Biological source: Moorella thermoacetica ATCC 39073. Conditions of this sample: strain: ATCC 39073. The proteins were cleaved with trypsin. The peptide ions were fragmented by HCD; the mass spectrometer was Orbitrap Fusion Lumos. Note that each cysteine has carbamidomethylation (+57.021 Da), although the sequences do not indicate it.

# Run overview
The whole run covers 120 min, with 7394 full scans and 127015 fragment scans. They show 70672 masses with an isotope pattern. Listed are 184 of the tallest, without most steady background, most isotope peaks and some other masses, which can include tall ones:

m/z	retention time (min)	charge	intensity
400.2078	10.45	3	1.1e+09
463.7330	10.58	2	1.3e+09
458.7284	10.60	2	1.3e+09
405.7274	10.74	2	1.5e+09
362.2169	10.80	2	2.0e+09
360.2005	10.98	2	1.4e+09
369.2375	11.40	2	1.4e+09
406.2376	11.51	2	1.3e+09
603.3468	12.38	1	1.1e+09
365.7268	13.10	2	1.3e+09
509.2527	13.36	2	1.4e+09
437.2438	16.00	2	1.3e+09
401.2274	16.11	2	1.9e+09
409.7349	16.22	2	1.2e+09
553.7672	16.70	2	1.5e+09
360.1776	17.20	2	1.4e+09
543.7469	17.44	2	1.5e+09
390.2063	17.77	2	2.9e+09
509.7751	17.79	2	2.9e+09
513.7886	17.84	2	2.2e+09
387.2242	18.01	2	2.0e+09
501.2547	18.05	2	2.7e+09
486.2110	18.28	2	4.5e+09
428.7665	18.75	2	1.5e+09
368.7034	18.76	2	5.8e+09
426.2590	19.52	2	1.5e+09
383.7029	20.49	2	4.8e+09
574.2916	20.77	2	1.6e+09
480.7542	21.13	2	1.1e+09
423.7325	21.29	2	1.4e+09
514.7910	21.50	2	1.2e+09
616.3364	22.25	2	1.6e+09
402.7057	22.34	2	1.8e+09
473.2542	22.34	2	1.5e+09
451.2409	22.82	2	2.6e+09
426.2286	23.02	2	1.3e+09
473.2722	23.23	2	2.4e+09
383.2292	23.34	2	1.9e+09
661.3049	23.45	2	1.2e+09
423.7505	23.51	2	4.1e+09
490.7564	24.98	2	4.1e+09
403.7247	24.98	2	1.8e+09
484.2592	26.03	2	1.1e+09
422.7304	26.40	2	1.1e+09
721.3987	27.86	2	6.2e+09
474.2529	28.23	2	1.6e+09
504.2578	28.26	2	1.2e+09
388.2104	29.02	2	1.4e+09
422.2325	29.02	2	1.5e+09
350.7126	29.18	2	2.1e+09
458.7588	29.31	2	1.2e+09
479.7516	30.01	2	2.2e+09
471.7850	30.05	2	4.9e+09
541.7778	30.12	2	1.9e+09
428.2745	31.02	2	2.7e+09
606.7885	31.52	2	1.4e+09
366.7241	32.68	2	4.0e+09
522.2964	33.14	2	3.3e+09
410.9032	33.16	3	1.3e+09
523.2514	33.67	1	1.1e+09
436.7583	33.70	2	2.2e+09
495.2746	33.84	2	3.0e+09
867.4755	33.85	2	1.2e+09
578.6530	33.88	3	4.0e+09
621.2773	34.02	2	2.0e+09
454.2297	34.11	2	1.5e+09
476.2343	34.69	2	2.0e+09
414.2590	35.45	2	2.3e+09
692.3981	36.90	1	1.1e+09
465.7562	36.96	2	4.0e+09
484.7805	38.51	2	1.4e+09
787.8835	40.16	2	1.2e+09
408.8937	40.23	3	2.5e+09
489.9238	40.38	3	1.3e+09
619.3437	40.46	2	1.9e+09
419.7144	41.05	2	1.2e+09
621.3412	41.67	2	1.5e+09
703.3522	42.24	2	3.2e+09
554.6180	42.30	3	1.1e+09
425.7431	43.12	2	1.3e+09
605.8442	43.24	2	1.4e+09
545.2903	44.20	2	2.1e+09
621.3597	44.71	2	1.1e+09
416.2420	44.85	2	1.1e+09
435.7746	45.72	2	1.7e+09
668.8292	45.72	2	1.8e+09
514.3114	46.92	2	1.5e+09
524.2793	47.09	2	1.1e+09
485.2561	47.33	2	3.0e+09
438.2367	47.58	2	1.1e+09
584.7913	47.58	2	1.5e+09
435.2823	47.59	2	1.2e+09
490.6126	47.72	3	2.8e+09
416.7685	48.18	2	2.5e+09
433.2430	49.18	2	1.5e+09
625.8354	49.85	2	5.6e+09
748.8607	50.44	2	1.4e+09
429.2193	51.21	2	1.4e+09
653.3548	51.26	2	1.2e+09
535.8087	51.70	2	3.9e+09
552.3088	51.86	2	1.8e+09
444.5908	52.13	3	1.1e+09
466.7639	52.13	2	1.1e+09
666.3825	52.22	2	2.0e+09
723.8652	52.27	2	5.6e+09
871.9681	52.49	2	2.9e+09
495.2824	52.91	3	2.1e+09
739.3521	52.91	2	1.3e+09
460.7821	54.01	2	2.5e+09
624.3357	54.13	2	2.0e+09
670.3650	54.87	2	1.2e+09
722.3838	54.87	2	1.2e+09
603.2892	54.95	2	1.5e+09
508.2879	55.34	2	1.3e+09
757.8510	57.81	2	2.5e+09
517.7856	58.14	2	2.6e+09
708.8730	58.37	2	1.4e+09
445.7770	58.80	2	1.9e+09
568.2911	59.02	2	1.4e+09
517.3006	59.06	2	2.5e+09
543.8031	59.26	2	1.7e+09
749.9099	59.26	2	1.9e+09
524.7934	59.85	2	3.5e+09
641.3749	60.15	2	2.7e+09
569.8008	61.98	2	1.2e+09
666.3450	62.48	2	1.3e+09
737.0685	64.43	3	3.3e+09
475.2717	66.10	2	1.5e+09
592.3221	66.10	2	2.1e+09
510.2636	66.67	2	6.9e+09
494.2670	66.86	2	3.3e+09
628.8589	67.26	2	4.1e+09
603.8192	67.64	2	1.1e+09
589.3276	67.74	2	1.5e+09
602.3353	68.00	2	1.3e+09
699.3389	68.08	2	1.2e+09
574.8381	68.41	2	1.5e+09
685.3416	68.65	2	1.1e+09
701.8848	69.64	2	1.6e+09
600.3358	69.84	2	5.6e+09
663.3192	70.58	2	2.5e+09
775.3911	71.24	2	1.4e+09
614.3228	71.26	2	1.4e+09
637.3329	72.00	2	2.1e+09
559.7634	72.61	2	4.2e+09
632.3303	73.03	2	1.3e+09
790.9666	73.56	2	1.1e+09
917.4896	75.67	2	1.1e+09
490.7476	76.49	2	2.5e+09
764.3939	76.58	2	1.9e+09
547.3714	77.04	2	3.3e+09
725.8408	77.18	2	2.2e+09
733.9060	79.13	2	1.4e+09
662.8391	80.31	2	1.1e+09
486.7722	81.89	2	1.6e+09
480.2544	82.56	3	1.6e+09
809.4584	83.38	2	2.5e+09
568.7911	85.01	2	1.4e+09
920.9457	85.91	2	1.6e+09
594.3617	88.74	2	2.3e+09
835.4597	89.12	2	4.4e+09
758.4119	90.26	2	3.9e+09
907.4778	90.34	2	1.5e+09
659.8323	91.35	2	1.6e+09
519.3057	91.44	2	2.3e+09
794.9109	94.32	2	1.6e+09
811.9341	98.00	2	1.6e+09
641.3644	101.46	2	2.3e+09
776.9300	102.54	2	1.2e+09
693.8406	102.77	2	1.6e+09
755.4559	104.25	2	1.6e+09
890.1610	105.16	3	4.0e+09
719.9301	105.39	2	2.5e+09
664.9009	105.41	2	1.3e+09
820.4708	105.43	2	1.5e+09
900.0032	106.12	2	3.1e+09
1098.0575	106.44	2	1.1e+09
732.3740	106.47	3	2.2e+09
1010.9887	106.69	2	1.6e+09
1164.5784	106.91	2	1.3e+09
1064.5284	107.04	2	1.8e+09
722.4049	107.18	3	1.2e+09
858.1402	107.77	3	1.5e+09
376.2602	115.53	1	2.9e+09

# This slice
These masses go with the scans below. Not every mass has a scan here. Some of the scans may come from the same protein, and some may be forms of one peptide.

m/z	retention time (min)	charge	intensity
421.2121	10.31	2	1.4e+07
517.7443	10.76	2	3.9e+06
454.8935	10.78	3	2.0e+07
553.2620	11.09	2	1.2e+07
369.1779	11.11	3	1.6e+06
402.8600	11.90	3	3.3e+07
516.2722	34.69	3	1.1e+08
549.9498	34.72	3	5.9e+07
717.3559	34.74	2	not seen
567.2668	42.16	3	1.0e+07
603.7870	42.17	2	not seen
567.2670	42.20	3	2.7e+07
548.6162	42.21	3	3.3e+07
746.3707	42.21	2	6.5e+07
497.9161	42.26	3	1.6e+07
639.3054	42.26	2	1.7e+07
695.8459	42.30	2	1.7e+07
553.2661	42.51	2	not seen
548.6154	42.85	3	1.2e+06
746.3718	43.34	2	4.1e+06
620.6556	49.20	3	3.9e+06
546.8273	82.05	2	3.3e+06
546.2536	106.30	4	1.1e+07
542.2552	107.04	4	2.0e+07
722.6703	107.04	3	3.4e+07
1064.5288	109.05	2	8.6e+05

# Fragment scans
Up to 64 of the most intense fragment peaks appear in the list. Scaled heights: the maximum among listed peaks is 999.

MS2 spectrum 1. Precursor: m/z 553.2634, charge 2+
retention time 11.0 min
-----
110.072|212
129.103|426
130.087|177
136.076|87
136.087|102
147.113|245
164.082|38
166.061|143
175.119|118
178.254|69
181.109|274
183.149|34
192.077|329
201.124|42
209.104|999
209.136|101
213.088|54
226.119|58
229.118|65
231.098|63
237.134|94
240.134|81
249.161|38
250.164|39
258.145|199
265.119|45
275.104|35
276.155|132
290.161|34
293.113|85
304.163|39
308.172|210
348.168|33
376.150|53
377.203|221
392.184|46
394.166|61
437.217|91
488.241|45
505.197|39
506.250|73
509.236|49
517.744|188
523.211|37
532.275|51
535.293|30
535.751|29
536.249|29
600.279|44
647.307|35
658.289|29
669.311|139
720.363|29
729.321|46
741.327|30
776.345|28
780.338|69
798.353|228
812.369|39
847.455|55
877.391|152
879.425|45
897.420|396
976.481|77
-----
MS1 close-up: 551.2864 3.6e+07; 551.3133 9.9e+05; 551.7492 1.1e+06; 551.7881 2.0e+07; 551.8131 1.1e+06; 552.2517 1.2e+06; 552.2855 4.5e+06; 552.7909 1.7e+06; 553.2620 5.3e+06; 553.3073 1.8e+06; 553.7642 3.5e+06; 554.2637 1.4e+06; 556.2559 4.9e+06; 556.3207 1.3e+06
What each peak is: imm(H) (110.072); y1-H2O (129.103); y1-NH3 (130.087); imm(Y) (136.076); y1 (147.113); a2 (181.109); int(VE-CO) (201.124); b2 (209.104); int(ET-H2O) (213.088); int(VE) (229.118); int(ET) (231.098); int(HV) (237.134); y2-H2O (258.145); int(EY-CO) (265.119); int(EY-H2O) (275.104); y2 (276.155); b3-H2O (290.161); int(EY) (293.113); b3 (308.172); y3 (377.203); int(VEY) (392.184); b4 (437.217); y4-H2O (488.241); y4 (506.250); y8-NH3^2 (509.236); y8^2 (517.744); b5 (600.279); y5 (669.311); b6 (729.321); y6-H2O (780.338); y6 (798.353); y7 (897.420)
Candidate peptides:
1. AHVEYETEK (prob. 0.99)

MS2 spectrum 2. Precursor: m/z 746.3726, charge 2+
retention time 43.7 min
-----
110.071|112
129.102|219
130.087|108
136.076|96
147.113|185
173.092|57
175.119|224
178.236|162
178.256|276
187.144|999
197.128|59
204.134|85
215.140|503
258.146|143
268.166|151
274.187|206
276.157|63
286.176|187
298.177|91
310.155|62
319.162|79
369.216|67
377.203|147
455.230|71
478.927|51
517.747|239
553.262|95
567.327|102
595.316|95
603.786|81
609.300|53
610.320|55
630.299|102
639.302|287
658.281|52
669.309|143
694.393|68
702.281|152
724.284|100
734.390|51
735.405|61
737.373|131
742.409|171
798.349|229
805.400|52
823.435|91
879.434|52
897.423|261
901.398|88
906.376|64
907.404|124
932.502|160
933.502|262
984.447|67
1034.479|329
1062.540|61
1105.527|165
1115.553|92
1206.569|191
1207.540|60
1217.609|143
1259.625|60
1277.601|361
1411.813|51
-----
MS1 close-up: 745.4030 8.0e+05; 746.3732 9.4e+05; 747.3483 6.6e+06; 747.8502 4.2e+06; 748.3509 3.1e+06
Compared with scan 1, this peptide measures about 386.22 Da heavier. Recurring here: scan 1's y1, y2, y3, y5, y6, y7 and y8^2. Shifted by that mass: that scan's b2 to 595.316 (b6 here), b3 to 694.393 (b7 here), b4 to 823.435 (b8 here), b6 to 1115.553 (b10 here).
What each peak is: imm(H) (110.071); y1-H2O (129.102); y1-NH3 (130.087); imm(Y) (136.076); y1 (147.113); int(AT) (173.092); a2 (187.144); b2-H2O (197.128); b2 (215.140); y2-H2O (258.146); b3-H2O (268.166); y2 (276.157); b3 (286.176); b4-H2O (369.216); y3 (377.203); y8^2 (517.747); y9^2 (553.262); a6 (567.327); b6 (595.316); y10^2 (603.786); y11-H2O^2 (630.299); y11^2 (639.302); y5 (669.309); b7 (694.393); precursor-H2O^2 (737.373); y6 (798.349); b8 (823.435); y7 (897.423); y8 (1034.479); y9 (1105.527); b10 (1115.553); y10 (1206.569); y11 (1277.601)
Candidate peptides:
1. TIATAHVEYETEK (prob. 0.99)

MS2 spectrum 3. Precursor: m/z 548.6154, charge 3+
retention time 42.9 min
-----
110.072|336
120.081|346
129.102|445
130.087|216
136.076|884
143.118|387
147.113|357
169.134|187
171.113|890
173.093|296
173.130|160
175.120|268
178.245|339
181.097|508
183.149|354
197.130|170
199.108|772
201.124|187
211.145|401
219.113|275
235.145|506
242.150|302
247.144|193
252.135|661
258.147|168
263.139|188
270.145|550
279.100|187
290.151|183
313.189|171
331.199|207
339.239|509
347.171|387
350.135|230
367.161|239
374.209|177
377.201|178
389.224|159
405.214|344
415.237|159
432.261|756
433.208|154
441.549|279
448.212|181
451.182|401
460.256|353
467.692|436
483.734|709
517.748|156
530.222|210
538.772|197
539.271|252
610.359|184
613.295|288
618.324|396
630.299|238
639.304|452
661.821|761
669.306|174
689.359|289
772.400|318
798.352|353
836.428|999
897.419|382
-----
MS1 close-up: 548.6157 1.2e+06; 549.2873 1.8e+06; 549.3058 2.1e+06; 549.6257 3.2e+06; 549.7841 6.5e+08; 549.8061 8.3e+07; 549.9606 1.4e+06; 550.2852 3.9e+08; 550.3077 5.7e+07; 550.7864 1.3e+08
Against scan 2, this peptide measures about 152.09 Da heavier. The peaks in common include scan 2's y1, y3, y5, y6, y7, y8^2 and y11^2.
What each peak is: imm(H) (110.072); y1-H2O (129.102); y1-NH3 (130.087); imm(Y) (136.076); a2 (143.118); y1 (147.113); b2 (171.113); y2-H2O (258.147); b8^2 (374.209); y3 (377.201); y8^2 (517.748); b7 (610.359); y11-H2O^2 (630.299); y11^2 (639.304); y5 (669.306); y6 (798.352); y7 (897.419)
Candidate peptides:
1. GIT[Dehydrated]IATAHVEYETEK (prob. 0.50)
2. GITIAT[Dehydrated]AHVEYETEK (prob. 0.35)
The doubt is over which residue is modified.

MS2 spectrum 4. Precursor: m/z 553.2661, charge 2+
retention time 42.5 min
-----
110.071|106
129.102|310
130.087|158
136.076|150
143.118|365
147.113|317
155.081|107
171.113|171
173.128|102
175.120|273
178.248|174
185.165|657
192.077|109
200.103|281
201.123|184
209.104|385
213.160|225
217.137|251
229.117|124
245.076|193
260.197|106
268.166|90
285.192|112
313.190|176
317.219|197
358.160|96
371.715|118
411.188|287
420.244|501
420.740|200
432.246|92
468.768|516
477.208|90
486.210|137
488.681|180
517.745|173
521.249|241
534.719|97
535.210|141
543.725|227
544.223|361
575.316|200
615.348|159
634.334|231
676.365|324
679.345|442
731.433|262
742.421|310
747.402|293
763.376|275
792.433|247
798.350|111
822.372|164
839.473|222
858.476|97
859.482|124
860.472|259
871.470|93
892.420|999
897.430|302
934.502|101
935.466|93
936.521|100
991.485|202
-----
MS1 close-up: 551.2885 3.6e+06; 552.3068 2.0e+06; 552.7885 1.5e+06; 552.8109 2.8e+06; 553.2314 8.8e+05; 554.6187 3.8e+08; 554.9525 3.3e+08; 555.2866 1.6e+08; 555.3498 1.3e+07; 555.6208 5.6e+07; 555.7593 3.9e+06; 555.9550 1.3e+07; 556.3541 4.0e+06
Same precursor as scan 1, but 31 min later. The peaks in common include that scan's b2, y1, y6, y7 and y8^2.
What each peak is: imm(H) (110.071); y1-H2O (129.102); y1-NH3 (130.087); imm(Y) (136.076); y1 (147.113); b2 (209.104); y8^2 (517.745); y6 (798.350); y7 (897.430)
Candidate peptides:
1. AHVEYETEK (prob. 0.60)

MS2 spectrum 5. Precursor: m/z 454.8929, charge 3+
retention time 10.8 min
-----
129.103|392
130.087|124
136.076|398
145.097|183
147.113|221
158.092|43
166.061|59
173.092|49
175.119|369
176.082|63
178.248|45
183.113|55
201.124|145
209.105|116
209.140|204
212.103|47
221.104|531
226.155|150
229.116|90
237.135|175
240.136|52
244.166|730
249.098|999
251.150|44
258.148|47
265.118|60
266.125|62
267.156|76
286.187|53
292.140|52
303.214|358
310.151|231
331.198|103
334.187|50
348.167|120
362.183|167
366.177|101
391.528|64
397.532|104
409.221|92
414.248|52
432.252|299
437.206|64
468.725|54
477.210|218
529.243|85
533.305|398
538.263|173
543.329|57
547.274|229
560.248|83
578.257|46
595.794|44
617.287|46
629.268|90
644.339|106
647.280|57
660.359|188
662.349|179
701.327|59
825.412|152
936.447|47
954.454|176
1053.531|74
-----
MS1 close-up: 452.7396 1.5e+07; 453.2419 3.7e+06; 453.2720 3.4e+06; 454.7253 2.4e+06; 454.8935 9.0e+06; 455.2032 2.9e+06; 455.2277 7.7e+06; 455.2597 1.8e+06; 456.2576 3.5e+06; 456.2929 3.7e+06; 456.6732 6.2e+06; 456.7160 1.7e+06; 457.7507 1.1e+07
What each peak is: imm(Y) (136.076); a2 (145.097); y1-NH3 (158.092); b2 (173.092); y1 (175.119); y4-H2O^2 (258.148); y4^2 (267.156); y2-NH3 (286.187); b3-H2O (292.140); y2 (303.214); b3 (310.151); int(HVE-H2O) (348.167); int(HVE) (366.177); y9^3 (397.532); b4 (409.221); y3-H2O (414.248); y3 (432.252); y7-H2O^2 (468.725); int(HVEY) (529.243); y4 (533.305); b5 (538.263); y9^2 (595.794); y5-H2O (644.339); y5 (662.349); b6 (701.327); y6 (825.412); y7-H2O (936.447); y7 (954.454); y8 (1053.531)
Candidate peptides:
1. TAHVEYETEKR (prob. 0.99)

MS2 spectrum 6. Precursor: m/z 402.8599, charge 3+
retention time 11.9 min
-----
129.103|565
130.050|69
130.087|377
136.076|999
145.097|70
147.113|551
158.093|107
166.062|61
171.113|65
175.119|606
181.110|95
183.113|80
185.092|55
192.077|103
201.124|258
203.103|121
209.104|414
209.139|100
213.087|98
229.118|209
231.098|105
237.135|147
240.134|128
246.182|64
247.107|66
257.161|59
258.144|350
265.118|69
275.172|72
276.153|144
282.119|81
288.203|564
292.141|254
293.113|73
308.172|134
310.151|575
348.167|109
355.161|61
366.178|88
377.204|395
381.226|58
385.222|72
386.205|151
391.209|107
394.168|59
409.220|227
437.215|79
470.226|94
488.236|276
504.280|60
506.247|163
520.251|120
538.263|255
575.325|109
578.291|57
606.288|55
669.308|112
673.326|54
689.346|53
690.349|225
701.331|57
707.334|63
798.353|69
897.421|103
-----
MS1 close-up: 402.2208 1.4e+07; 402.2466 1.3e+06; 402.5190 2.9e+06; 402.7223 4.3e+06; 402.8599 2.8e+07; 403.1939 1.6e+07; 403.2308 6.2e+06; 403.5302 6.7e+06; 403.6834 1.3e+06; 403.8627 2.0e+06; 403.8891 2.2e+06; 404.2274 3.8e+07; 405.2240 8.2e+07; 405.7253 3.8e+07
Compared with scan 1, the neutral mass is about 101.05 Da heavier. Shared peaks include scan 1's y1, y2, y3, y4, y5, y6 and y7. Shifted by that mass: scan 1's b2 to 310.151 (b3 here), b3 to 409.220 (b4 here), b4 to 538.263 (b5 here), b5 to 701.331 (b6 here).
What each peak is: y1-H2O (129.103); y1-NH3 (130.087); imm(Y) (136.076); a2 (145.097); y1 (147.113); int(AH-CO) (181.110); int(VE-CO) (201.124); int(ET-CO) (203.103); int(AH) (209.104); int(HV-CO) (209.139); int(ET-H2O) (213.087); int(VE) (229.118); int(ET) (231.098); int(HV) (237.135); y2-H2O (258.144); int(EY-CO) (265.118); y2 (276.153); b3-H2O (292.141); int(EY) (293.113); int(AHV) (308.172); b3 (310.151); int(HVE-H2O) (348.167); int(HVE) (366.178); y3 (377.204); a4 (381.226); b4-H2O (391.209); b4 (409.220); int(AHVE) (437.215); y4-H2O (488.236); y4 (506.247); b5-H2O (520.251); b5 (538.263); y5 (669.308); b6 (701.331); y6 (798.353); y7 (897.421)
Candidate peptides:
1. TAHVEYETEK (prob. 0.99)

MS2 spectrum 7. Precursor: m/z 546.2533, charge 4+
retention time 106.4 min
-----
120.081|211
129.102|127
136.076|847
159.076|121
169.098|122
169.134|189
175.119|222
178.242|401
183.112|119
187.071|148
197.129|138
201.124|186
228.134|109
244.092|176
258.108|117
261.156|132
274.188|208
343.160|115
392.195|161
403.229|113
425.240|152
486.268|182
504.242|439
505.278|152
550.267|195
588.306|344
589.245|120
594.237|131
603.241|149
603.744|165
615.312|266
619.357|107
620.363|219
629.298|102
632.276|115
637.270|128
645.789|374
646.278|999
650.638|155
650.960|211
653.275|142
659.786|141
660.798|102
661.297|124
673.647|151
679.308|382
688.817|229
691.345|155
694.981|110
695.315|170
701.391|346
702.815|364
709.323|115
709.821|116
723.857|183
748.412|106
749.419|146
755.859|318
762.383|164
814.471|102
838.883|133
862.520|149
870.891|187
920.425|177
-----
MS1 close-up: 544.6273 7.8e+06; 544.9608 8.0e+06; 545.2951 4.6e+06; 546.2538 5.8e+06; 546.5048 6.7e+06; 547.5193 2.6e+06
What each peak is: y1 (175.119); y2 (274.188); b3 (343.160); y3 (403.229); y4-CH4SO (486.268); y4 (550.267); y5-CH4SO (615.312); y5-H2O (661.297); y5 (679.308); y12-CH4SO^2 (723.857); y12^2 (755.859); y14^2 (870.891); y15^2 (920.425)
Candidate peptides:
1. VDQVDDPELLELVEM[Oxidation]EVR plus a calcium ion in place of two protons (+37.947 Da), site not determined (prob. 0.40)

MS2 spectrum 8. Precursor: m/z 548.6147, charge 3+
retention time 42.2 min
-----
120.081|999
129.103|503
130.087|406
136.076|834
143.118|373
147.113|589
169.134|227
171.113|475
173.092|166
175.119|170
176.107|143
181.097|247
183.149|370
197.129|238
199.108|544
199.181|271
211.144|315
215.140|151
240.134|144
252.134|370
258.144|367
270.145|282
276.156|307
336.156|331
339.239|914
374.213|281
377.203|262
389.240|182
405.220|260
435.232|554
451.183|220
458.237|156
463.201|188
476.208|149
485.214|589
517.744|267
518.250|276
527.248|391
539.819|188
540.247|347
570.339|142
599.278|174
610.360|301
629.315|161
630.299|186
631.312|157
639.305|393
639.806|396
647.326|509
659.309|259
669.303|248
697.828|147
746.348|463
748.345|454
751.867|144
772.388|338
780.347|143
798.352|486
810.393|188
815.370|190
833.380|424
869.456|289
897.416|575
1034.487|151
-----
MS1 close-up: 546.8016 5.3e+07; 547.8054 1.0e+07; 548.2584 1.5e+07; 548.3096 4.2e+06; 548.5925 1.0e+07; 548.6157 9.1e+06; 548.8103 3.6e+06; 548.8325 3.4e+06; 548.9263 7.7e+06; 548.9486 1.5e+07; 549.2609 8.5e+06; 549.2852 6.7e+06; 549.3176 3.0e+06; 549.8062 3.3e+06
Against scan 2, the neutral mass is about 152.09 Da heavier. Recurring here: scan 2's y1, y2, y3, y6, y7, y8, y8^2 and y11^2.
What each peak is: y1-H2O (129.103); y1-NH3 (130.087); imm(Y) (136.076); a2 (143.118); y1 (147.113); b2 (171.113); y2-H2O (258.144); y2 (276.156); b8^2 (374.213); y3 (377.203); y8^2 (517.744); y8^2 M+1 (518.250); b7 (610.360); y11-H2O^2 (630.299); y11^2 (639.305); y11^2 M+1 (639.806); y6-H2O (780.347); y6 (798.352); y7 (897.416); y8 (1034.487)
Candidate peptides:
1. GIT[Dehydrated]IATAHVEYETEK (prob. 0.55)
2. GITIAT[Dehydrated]AHVEYETEK (prob. 0.30)
The doubt is over which residue is modified.

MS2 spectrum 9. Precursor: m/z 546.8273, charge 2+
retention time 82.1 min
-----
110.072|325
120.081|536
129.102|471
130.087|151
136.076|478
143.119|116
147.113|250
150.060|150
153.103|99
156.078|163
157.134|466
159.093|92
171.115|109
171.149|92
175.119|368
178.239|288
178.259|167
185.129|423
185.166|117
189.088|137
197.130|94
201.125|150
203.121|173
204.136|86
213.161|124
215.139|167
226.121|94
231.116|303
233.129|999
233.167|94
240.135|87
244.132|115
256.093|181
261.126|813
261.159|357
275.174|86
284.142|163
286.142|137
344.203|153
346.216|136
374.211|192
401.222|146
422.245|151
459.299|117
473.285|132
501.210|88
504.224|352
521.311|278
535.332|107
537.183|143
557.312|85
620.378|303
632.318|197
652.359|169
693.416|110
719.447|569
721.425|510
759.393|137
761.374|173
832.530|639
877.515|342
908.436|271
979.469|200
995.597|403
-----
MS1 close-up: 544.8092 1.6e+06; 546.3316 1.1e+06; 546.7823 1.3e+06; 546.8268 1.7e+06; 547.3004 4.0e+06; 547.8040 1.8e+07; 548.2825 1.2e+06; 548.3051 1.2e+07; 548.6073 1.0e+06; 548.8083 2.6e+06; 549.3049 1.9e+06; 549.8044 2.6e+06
What each peak is: imm(F) (120.081); y1-H2O (129.102); y1-NH3 (130.087); imm(Y) (136.076); y1 (147.113); int(IV-CO) (185.166); int(IV) (213.161); a2 (233.129); y2-NH3 (244.132); b2 (261.126); y2 (261.159); a3 (346.216); b3 (374.211); int(IVVF) (459.299); b4 (473.285); y4 (521.311); y5 (620.378); y6 (719.447); y7 (832.530); y8 (995.597)
Candidate peptides:
1. PYIVVFLNK (prob. 0.99)

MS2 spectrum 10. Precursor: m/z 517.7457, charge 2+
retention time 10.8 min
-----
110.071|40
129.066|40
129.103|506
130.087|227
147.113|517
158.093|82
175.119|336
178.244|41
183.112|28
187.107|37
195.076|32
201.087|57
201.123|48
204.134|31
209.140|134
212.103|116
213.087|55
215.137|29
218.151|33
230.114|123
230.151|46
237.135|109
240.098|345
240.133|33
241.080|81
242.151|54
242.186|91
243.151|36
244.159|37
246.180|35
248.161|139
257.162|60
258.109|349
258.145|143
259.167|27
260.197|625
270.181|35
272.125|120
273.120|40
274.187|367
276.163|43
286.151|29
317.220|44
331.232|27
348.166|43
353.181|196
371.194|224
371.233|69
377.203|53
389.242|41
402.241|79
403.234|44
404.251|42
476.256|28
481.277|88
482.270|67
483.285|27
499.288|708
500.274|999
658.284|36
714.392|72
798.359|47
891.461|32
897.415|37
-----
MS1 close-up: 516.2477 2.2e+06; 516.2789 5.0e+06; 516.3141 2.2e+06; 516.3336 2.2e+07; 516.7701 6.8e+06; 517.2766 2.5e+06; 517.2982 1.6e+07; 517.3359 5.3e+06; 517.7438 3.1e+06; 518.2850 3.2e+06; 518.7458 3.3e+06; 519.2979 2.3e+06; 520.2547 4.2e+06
Against scan 1, the neutral mass is about 71.04 Da lighter. The peaks in common include scan 1's y1, y3, y6 and y7. Shifted by that mass: scan 1's b3 to 237.135 (b2 here), b6 to 658.284 (b5 here).
What each peak is: imm(H) (110.071); y1-H2O (129.103); y1-NH3 (130.087); y1 (147.113); a2 (209.140); b2 (237.135); y2-H2O (258.145); b3-H2O (348.166); y3 (377.203); b5 (658.284); y6 (798.359); y7 (897.415)
Candidate peptides:
1. HVEYETEK (prob. 0.95)

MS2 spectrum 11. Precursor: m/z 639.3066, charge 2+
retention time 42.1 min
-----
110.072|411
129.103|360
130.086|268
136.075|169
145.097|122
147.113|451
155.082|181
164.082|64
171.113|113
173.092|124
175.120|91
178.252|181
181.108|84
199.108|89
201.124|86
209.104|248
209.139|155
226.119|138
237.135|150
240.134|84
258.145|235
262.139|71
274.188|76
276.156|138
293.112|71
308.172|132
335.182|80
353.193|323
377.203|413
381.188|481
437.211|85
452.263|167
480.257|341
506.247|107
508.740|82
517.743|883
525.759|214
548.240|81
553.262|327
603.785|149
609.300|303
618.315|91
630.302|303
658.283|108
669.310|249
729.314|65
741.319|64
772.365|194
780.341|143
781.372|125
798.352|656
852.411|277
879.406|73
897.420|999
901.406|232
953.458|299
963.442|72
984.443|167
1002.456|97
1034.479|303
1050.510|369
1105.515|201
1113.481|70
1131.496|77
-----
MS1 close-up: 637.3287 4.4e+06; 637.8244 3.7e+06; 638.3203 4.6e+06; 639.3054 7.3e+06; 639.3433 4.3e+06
Against scan 6, the neutral mass is about 71.04 Da heavier. Recurring here: that scan's y1, y2, y3, y4, y5, y6 and y7. Shifted by that mass: scan 6's b3 to 381.188 (b4 here), b4 to 480.257 (b5 here), b5 to 609.300 (b6 here), b6 to 772.365 (b7 here).
What each peak is: imm(H) (110.072); y1-H2O (129.103); y1-NH3 (130.086); imm(Y) (136.075); a2 (145.097); y1 (147.113); b2-H2O (155.082); b2 (173.092); int(AH-CO) (181.108); int(AH) (209.104); int(HV-CO) (209.139); b3-H2O (226.119); int(HV) (237.135); y2-H2O (258.145); y2 (276.156); int(EY) (293.112); int(AHV) (308.172); a4 (353.193); y3 (377.203); b4 (381.188); int(AHVE) (437.211); a5 (452.263); b5 (480.257); y4 (506.247); y8-H2O^2 (508.740); y8^2 (517.743); y9^2 (553.262); y10^2 (603.785); b6 (609.300); precursor-H2O^2 (630.302); y5 (669.310); b7 (772.365); y6-H2O (780.341); y6 (798.352); y7-H2O (879.406); y7 (897.420); b8 (901.406); b9-H2O (984.443); b9 (1002.456); y8 (1034.479); y9 (1105.515); b10-H2O (1113.481); b10 (1131.496)
Candidate peptides:
1. ATAHVEYETEK (prob. 0.99)

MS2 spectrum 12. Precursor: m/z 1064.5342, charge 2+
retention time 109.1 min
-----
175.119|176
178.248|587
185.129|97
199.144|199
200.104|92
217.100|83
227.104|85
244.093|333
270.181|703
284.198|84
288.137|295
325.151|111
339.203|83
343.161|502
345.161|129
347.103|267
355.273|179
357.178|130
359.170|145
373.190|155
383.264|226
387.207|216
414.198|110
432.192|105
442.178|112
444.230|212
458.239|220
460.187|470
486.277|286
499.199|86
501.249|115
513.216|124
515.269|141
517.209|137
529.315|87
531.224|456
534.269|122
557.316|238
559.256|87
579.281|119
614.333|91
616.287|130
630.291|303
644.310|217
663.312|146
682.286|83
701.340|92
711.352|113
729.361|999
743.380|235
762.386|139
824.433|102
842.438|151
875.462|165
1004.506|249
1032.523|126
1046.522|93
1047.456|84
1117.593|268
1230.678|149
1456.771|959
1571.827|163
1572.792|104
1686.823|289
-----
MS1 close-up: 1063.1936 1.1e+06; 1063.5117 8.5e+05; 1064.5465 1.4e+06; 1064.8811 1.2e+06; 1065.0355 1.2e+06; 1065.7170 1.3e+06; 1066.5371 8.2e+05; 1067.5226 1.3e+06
What each peak is: y1 (175.119); b3-H2O (325.151); b3 (343.161); y4 (534.269); y5 (663.312); y6 (762.386); y7 (875.462); y8 (1004.506); y9 (1117.593); y10 (1230.678); y12 (1456.771); y14 (1686.823)
Candidate peptides:
1. VDQVDDPELLELVEMEVR (prob. 0.99)

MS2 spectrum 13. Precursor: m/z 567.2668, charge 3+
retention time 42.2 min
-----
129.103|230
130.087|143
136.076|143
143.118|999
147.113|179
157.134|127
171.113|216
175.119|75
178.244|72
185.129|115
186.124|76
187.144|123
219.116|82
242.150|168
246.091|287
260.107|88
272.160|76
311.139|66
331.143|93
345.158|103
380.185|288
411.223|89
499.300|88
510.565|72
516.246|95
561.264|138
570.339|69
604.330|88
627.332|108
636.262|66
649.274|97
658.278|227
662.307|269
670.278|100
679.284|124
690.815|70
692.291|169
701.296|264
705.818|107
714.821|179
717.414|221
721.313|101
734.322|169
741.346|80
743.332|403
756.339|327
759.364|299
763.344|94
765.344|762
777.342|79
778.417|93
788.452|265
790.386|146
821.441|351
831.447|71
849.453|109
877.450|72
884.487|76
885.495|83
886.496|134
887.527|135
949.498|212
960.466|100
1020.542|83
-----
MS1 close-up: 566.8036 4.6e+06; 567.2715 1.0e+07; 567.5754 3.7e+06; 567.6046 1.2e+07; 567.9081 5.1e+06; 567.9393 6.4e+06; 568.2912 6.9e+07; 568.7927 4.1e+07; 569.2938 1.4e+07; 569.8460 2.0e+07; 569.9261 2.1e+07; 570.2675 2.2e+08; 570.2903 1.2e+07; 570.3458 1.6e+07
What each peak is: y1-H2O (129.103); y1-NH3 (130.087); imm(Y) (136.076); a2 (143.118); y1 (147.113); b2 (171.113); b3 (272.160); y13^3 (510.565); b10^2 (516.246); precursor-H2O^3 (561.264); y11-H2O^2 (649.274); y11^2 (658.278); y12-H2O^2 (705.818); y12^2 (714.821); y13-H2O^2 (756.339); y13^2 (765.344); b14^2 (777.342)
Candidate peptides:
1. GITIATAHVEYETEK + a calcium ion in place of two protons (+37.947 Da) (site open) (prob. 0.40)

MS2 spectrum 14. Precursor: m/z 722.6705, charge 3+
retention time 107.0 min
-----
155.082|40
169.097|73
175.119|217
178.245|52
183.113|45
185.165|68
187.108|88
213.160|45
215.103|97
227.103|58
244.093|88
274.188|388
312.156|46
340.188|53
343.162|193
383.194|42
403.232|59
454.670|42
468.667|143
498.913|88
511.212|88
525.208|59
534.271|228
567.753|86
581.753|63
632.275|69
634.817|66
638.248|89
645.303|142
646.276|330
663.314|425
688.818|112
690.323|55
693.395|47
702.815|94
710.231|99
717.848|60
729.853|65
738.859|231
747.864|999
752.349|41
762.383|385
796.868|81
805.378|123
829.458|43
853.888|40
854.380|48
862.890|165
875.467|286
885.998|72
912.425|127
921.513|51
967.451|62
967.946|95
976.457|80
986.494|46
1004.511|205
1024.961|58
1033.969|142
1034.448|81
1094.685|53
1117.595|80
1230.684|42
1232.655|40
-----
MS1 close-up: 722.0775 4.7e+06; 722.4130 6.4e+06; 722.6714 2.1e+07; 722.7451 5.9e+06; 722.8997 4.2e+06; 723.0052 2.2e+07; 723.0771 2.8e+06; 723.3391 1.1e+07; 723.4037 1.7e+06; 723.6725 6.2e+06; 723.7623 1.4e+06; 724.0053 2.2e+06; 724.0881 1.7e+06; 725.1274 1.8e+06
Relative to scan 12, this peptide measures about 37.94 Da heavier. The peaks in common include that scan's y1, y4, y5, y6, y7, y8, y9 and y10.
What each peak is: y1 (175.119); int(LV-CO) (185.165); a2 (187.108); int(LV) (213.160); b2 (215.103); int(PE) (227.103); int(DQ) (244.093); y2 (274.188); int(PEL) (340.188); b3 (343.162); y3 (403.232); y4 (534.271); y5-H2O (645.303); y5 (663.314); b6 (710.231); y6 (762.383); y13-NH3^2 (796.868); y13^2 (805.378); y14-H2O^2 (853.888); y14-NH3^2 (854.380); y14^2 (862.890); y7 (875.467); y15^2 (912.425); y16-H2O^2 (967.451); y16-NH3^2 (967.946); y16^2 (976.457); y8-H2O (986.494); y8 (1004.511); y17-H2O^2 (1024.961); y17^2 (1033.969); y9 (1117.595); y10 (1230.684)
Candidate peptides:
1. VDQVDDPELLELVEMEVR with a calcium ion in place of two protons (+37.947 Da) (unlocalised) (prob. 0.90)

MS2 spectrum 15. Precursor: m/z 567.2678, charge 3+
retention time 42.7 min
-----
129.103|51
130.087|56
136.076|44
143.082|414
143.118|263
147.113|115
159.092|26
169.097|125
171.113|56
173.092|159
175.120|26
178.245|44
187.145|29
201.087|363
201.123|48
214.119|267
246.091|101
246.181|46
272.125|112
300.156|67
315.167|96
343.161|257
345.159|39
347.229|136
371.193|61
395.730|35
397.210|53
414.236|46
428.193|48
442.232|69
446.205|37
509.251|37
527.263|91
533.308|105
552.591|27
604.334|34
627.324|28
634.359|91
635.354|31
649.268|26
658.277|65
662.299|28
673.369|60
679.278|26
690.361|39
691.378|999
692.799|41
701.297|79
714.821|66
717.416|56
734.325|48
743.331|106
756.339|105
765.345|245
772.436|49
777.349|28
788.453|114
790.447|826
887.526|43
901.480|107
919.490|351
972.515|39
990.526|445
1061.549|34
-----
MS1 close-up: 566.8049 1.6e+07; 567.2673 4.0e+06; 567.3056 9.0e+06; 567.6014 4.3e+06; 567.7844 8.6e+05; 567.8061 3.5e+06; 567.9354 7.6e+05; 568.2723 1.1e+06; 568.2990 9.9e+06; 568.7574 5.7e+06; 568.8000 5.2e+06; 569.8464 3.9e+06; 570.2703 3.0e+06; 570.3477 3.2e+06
What each peak is: y1-H2O (129.103); y1-NH3 (130.087); imm(Y) (136.076); a2 (143.118); y1 (147.113); b2 (171.113); y11-H2O^2 (649.268); y11^2 (658.277); b12^2 (662.299); y12^2 (714.821); y13-H2O^2 (756.339); y13^2 (765.345); b14^2 (777.349)
Candidate peptides:
1. GITIATAHVEYETEK with a calcium ion in place of two protons (+37.947 Da); the site is not settled (prob. 0.30)

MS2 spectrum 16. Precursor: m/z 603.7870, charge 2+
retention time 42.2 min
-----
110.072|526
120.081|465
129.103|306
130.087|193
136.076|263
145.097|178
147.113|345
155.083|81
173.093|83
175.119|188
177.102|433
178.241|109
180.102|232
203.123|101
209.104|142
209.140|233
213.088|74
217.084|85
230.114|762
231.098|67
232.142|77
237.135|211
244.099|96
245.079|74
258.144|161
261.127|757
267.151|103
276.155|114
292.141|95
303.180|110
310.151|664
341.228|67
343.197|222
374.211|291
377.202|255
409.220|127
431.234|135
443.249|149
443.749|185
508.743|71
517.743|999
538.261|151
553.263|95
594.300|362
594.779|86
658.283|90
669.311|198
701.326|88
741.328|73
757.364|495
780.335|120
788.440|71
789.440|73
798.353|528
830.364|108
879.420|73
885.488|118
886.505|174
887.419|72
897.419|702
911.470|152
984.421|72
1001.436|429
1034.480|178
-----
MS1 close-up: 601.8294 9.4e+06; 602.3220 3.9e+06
Same neutral mass as scan 6, at another charge, but 30 min later. Recurring here: that scan's b5, b6, y1, y2, y3, y5, y6 and y7.
What each peak is: imm(H) (110.072); y1-H2O (129.103); y1-NH3 (130.087); imm(Y) (136.076); a2 (145.097); y1 (147.113); b2-H2O (155.083); b2 (173.093); int(AH) (209.104); int(HV-CO) (209.140); int(ET-H2O) (213.088); int(ET) (231.098); int(HV) (237.135); y2-H2O (258.144); y2 (276.155); b3-H2O (292.141); b3 (310.151); y3 (377.202); b4 (409.220); y8-H2O^2 (508.743); y8^2 (517.743); b5 (538.261); y9^2 (553.263); precursor-H2O^2 (594.779); y5 (669.311); b6 (701.326); y6-H2O (780.335); y6 (798.353); b7 (830.364); y7 (897.419); y8 (1034.480)
Candidate peptides:
1. TAHVEYETEK (prob. 0.99)

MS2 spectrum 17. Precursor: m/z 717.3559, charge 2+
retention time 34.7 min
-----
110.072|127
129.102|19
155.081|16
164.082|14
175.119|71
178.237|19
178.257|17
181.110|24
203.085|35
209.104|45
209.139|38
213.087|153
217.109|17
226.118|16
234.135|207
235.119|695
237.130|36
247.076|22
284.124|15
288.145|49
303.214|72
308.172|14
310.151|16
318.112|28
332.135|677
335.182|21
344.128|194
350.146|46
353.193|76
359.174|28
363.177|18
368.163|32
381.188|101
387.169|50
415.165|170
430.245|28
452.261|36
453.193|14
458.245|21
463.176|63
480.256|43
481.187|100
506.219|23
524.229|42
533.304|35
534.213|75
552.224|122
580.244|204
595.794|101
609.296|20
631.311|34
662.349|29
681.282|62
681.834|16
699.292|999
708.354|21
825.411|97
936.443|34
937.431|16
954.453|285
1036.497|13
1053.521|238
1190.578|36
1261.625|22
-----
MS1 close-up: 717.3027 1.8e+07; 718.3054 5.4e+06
Compared with scan 5, this peptide measures about 71.04 Da heavier. Recurring here: that scan's y1, y2, y4, y5, y6, y7, y8 and y9^2. Moved by the same mass: that scan's b3 to 381.188 (b4 here), b4 to 480.256 (b5 here), b5 to 609.296 (b6 here).
What each peak is: imm(H) (110.072); b2-H2O (155.081); y1 (175.119); b3-H2O (226.118); y2 (303.214); int(AHV) (308.172); int(TAH) (310.151); a4 (353.193); b4-H2O (363.177); b4 (381.188); a5 (452.261); b5 (480.256); y4 (533.304); y9^2 (595.794); b6 (609.296); y10^2 (631.311); y5 (662.349); y11^2 (681.834); precursor-H2O^2 (708.354); y6 (825.411); y7-H2O (936.443); y7-NH3 (937.431); y7 (954.453); y8-NH3 (1036.497); y8 (1053.521); y9 (1190.578); y10 (1261.625)
Candidate peptides:
1. ATAHVEYETEKR (prob. 0.99)

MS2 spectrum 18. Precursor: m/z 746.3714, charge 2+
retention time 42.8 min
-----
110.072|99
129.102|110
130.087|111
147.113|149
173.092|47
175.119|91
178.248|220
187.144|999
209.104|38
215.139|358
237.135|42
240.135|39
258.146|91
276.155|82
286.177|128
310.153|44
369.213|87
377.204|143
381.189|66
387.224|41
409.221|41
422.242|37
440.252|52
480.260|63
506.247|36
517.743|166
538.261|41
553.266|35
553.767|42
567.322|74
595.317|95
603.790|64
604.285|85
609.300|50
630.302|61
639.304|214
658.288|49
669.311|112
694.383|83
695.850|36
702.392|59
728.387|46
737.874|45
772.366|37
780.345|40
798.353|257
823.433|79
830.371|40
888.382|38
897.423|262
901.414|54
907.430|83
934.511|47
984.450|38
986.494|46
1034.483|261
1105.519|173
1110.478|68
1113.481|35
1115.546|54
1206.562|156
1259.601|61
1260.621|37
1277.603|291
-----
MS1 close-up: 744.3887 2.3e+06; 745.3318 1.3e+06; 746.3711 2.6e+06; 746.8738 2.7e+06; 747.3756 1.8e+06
Same precursor as scan 2. Shared peaks include that scan's y8, y8^2, y9, y9^2, y10, y10^2, y11 and y11^2.
What each peak is: imm(H) (110.072); y1-H2O (129.102); y1-NH3 (130.087); y1 (147.113); int(AT) (173.092); a2 (187.144); int(AH) (209.104); b2 (215.139); int(HV) (237.135); y2-H2O (258.146); y2 (276.155); b3 (286.177); int(TAH) (310.153); b4-H2O (369.213); y3 (377.204); int(ATAH) (381.189); b4 (387.224); int(TAHV) (409.221); b5-H2O (440.252); y4 (506.247); y8^2 (517.743); y9^2 (553.266); y9^2 M+1 (553.767); a6 (567.322); b6 (595.317); y10^2 (603.790); y11-H2O^2 (630.302); y11^2 (639.304); y5 (669.311); b7 (694.383); y12^2 (695.850); y6-H2O (780.345); y6 (798.353); b8 (823.433); y7 (897.423); b9 (986.494); y8 (1034.483); y9 (1105.519); b10 (1115.546); y10 (1206.562); y11-H2O (1259.601); y11 (1277.603)
Candidate peptides:
1. TIATAHVEYETEK (prob. 0.99)

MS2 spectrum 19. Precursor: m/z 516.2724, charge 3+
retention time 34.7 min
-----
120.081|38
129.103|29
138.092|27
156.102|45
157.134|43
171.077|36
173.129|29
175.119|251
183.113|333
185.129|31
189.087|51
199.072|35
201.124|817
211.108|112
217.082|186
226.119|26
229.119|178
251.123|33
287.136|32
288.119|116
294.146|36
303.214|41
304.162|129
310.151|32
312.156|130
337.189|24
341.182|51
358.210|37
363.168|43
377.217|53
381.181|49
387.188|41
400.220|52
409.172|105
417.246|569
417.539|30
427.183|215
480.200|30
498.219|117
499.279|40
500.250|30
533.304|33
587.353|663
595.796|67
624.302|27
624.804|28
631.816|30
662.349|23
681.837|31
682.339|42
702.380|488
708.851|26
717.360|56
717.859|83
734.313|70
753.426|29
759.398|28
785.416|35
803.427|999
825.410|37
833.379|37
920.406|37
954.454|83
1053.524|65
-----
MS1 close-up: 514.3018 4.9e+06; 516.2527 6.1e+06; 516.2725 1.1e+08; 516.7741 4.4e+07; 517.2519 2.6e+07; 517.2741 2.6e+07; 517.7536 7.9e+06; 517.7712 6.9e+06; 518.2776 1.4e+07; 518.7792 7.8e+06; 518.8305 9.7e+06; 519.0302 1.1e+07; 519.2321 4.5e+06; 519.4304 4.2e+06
Compared with scan 17, the neutral mass is about 113.10 Da heavier. Recurring here: that scan's y2, y4, y5, y6, y7, y8, y9^2 and y11^2.
What each peak is: a2 (157.134); y1 (175.119); b2 (185.129); y2 (303.214); y4 (533.304); y9^2 (595.796); y5 (662.349); y11^2 (681.837); y11^2 M+1 (682.339); y12^2 (717.360); y12^2 M+1 (717.859); y6 (825.410); y7 (954.454); y8 (1053.524)
Candidate peptides:
1. IATAHVEYETEKR (prob. 0.90)

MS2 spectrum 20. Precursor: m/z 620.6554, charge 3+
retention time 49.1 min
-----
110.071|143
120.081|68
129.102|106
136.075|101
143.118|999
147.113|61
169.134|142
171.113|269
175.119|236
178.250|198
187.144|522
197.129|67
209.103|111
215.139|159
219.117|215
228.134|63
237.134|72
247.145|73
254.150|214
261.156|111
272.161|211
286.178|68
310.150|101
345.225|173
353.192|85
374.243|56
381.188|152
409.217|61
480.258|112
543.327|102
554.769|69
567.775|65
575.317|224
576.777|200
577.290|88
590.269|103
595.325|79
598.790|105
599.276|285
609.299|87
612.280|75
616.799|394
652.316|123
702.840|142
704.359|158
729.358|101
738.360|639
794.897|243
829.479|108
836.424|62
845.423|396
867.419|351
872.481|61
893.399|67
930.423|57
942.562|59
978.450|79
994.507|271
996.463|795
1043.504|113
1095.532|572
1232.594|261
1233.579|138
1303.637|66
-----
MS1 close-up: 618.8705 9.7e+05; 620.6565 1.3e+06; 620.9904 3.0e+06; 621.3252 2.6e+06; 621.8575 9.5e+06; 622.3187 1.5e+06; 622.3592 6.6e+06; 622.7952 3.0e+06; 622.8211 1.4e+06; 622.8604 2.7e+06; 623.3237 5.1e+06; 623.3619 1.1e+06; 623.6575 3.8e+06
What each peak is: imm(H) (110.071); imm(Y) (136.075); a2 (143.118); b2 (171.113); y1 (175.119); int(IT-CO) (187.144); int(IT-H2O) (197.129); int(AH) (209.103); int(IT) (215.139); int(HV) (237.134); b3-H2O (254.150); b3 (272.161); int(TIA) (286.178); int(TAH) (310.150); y2 (345.225); int(ATAH) (381.188); int(TAHV) (409.217); y4 (575.317); y9^2 (616.799); y10^2 (652.316); y11^2 (702.840); y5 (704.359); y12-H2O^2 (729.358); y12^2 (738.360); y13^2 (794.897); y14-H2O^2 (836.424); y14^2 (845.423); y6 (867.419); y7-H2O (978.450); y7 (996.463); y8 (1095.532); y9 (1232.594); y10 (1303.637)
Candidate peptides:
1. GITIATAHVEYETEK[Acetyl]R (prob. 0.90)

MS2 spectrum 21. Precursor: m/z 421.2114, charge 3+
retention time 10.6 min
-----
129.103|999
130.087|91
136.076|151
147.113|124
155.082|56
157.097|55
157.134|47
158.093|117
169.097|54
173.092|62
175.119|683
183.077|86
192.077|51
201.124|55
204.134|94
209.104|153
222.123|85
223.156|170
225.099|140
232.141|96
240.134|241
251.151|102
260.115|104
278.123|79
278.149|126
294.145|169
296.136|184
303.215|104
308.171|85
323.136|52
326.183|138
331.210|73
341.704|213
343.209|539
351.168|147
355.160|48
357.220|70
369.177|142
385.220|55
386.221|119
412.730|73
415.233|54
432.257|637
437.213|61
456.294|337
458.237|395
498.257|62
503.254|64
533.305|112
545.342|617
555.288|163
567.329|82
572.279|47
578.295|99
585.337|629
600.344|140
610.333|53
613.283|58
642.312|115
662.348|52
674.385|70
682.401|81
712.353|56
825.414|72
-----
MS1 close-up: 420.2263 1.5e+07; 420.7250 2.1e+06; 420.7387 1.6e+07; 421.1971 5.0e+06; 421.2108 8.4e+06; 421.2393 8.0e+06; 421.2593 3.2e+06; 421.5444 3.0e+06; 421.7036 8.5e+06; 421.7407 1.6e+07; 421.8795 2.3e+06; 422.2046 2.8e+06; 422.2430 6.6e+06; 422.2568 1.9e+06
Compared with scan 5, this peptide measures about 101.04 Da lighter. Recurring here: that scan's y1, y2, y3, y4, y5 and y6. Moved by the same mass: scan 5's b3 to 209.104 (b2 here), b4 to 308.171 (b3 here), b5 to 437.213 (b4 here).
What each peak is: imm(Y) (136.076); y1-NH3 (158.093); y1 (175.119); b2 (209.104); y2 (303.215); b3 (308.171); y3-NH3 (415.233); y3 (432.257); b4 (437.213); y4 (533.305); y5 (662.348); y6 (825.414)
Candidate peptides:
1. AHVEYETEKR (prob. 0.99)

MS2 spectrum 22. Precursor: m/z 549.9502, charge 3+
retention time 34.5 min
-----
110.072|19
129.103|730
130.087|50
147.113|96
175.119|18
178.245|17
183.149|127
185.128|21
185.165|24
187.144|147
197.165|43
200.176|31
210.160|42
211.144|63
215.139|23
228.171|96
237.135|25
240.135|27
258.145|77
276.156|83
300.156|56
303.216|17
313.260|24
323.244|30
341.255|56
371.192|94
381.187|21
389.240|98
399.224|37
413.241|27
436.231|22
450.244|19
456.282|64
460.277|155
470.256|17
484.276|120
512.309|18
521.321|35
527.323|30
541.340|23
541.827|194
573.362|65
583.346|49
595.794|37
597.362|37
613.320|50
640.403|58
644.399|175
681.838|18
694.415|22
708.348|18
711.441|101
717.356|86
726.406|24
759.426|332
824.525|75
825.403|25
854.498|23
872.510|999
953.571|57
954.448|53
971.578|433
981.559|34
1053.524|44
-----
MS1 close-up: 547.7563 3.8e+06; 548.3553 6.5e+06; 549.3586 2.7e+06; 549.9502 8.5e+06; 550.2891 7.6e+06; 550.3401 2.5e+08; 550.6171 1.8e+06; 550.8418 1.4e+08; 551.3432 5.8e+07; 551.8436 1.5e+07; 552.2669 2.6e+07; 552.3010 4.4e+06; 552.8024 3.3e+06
Compared with scan 19, this peptide measures about 101.03 Da heavier. The two peak together, so the shorter may have broken off the longer in the ion source. Recurring here: scan 19's y1, y2, y7, y8, y9^2, y11^2 and y12^2.
What each peak is: imm(H) (110.072); y1 (175.119); a2 (187.144); b2 (215.139); y2 (303.216); y9^2 (595.794); y11^2 (681.838); y12-H2O^2 (708.348); y12^2 (717.356); y7 (954.448); y8 (1053.524)
Candidate peptides:
1. TIATAHVEYETEKR (prob. 0.90)

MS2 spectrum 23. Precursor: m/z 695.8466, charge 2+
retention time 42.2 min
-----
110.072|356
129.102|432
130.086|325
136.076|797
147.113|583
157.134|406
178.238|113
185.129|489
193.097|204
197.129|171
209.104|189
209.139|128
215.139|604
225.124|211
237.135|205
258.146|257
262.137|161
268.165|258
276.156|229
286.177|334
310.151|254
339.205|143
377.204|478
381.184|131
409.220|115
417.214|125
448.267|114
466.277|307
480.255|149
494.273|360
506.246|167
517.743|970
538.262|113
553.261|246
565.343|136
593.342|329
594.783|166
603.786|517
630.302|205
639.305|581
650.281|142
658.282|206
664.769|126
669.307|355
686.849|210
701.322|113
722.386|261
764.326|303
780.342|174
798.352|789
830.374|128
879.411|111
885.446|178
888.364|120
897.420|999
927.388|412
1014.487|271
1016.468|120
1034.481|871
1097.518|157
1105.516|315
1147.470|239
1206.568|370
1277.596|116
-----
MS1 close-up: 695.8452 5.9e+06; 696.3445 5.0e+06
Against scan 18, the neutral mass is about 101.05 Da lighter. Recurring here: scan 18's y8, y8^2, y9, y9^2, y10, y10^2, y11 and y11^2. Moved by the same mass: scan 18's b3 to 185.129 (b2 here), b4 to 286.177 (b3 here), b6 to 494.273 (b5 here), b7 to 593.342 (b6 here), b8 to 722.386 (b7 here).
What each peak is: imm(H) (110.072); y1-H2O (129.102); y1-NH3 (130.086); imm(Y) (136.076); y1 (147.113); a2 (157.134); b2 (185.129); int(AH) (209.104); int(HV-CO) (209.139); int(HV) (237.135); y2-H2O (258.146); b3-H2O (268.165); y2 (276.156); b3 (286.177); int(TAH) (310.151); b4-H2O (339.205); y3 (377.204); int(TAHV) (409.220); a5 (466.277); b5 (494.273); y4 (506.246); y8^2 (517.743); y9^2 (553.261); a6 (565.343); b6 (593.342); y10-H2O^2 (594.783); y10^2 (603.786); y11-H2O^2 (630.302); y11^2 (639.305); y5 (669.307); b7 (722.386); y6-H2O (780.342); y6 (798.352); y7-H2O (879.411); b8 (885.446); y7 (897.420); b9 (1014.487); y8-H2O (1016.468); y8 (1034.481); b10-H2O (1097.518); y9 (1105.516); y10 (1206.568); y11 (1277.596)
Candidate peptides:
1. IATAHVEYETEK (prob. 0.99)

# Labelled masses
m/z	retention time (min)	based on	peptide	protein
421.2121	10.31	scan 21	AHVEYETEKR	tuf
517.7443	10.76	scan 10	HVEYETEK	tuf
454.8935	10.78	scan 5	TAHVEYETEKR	tuf
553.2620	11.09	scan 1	AHVEYETEK	tuf
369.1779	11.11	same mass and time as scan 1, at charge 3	AHVEYETEK	tuf
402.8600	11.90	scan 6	TAHVEYETEK	tuf
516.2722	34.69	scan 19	IATAHVEYETEKR	tuf
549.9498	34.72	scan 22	TIATAHVEYETEKR	tuf
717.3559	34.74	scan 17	ATAHVEYETEKR	tuf
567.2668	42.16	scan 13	GITIATAHVEYETEK, carrying a calcium ion in place of two protons (+37.947 Da) at an undetermined site (only a guess)	tuf, if the peptide is right
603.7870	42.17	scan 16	TAHVEYETEK	tuf
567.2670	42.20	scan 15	GITIATAHVEYETEK plus a calcium ion in place of two protons (+37.947 Da), site not determined (only a guess)	tuf, if the peptide is right
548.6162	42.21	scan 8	GIT[Dehydrated]IATAHVEYETEK (site uncertain)	tuf
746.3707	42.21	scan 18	TIATAHVEYETEK	tuf
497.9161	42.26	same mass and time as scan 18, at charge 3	TIATAHVEYETEK	tuf
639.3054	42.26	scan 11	ATAHVEYETEK	tuf
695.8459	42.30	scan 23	IATAHVEYETEK	tuf
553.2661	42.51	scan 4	AHVEYETEK (uncertain)	tuf, if the peptide is right
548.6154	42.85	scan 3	GIT[Dehydrated]IATAHVEYETEK (site uncertain)	tuf
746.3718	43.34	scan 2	TIATAHVEYETEK	tuf
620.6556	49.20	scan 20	GITIATAHVEYETEK[Acetyl]R	tuf
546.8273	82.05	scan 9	PYIVVFLNK	tuf
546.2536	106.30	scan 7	VDQVDDPELLELVEM[Oxidation]EVR with a calcium ion in place of two protons (+37.947 Da) (unlocalised) (only a guess)	tuf, if the peptide is right
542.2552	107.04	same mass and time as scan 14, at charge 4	VDQVDDPELLELVEMEVR and a calcium ion in place of two protons (+37.947 Da), position not fixed by the fragments	tuf
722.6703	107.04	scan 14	VDQVDDPELLELVEMEVR with a calcium ion in place of two protons (+37.947 Da); the site is not settled	tuf
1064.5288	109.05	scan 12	VDQVDDPELLELVEMEVR	tuf

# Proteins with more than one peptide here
- Scans 1, 2, 3, 5, 6, 8, 9, 10, 11, 12, 14, 16, 17, 18, 19, 20, 21, 22 and 23: 15 peptides of Elongation factor Tu (tuf, Q2RFP5). These scans cover residues 60-75 and 129-155 of its 400 residues. Scans 4, 7, 13 and 15 may belong here too.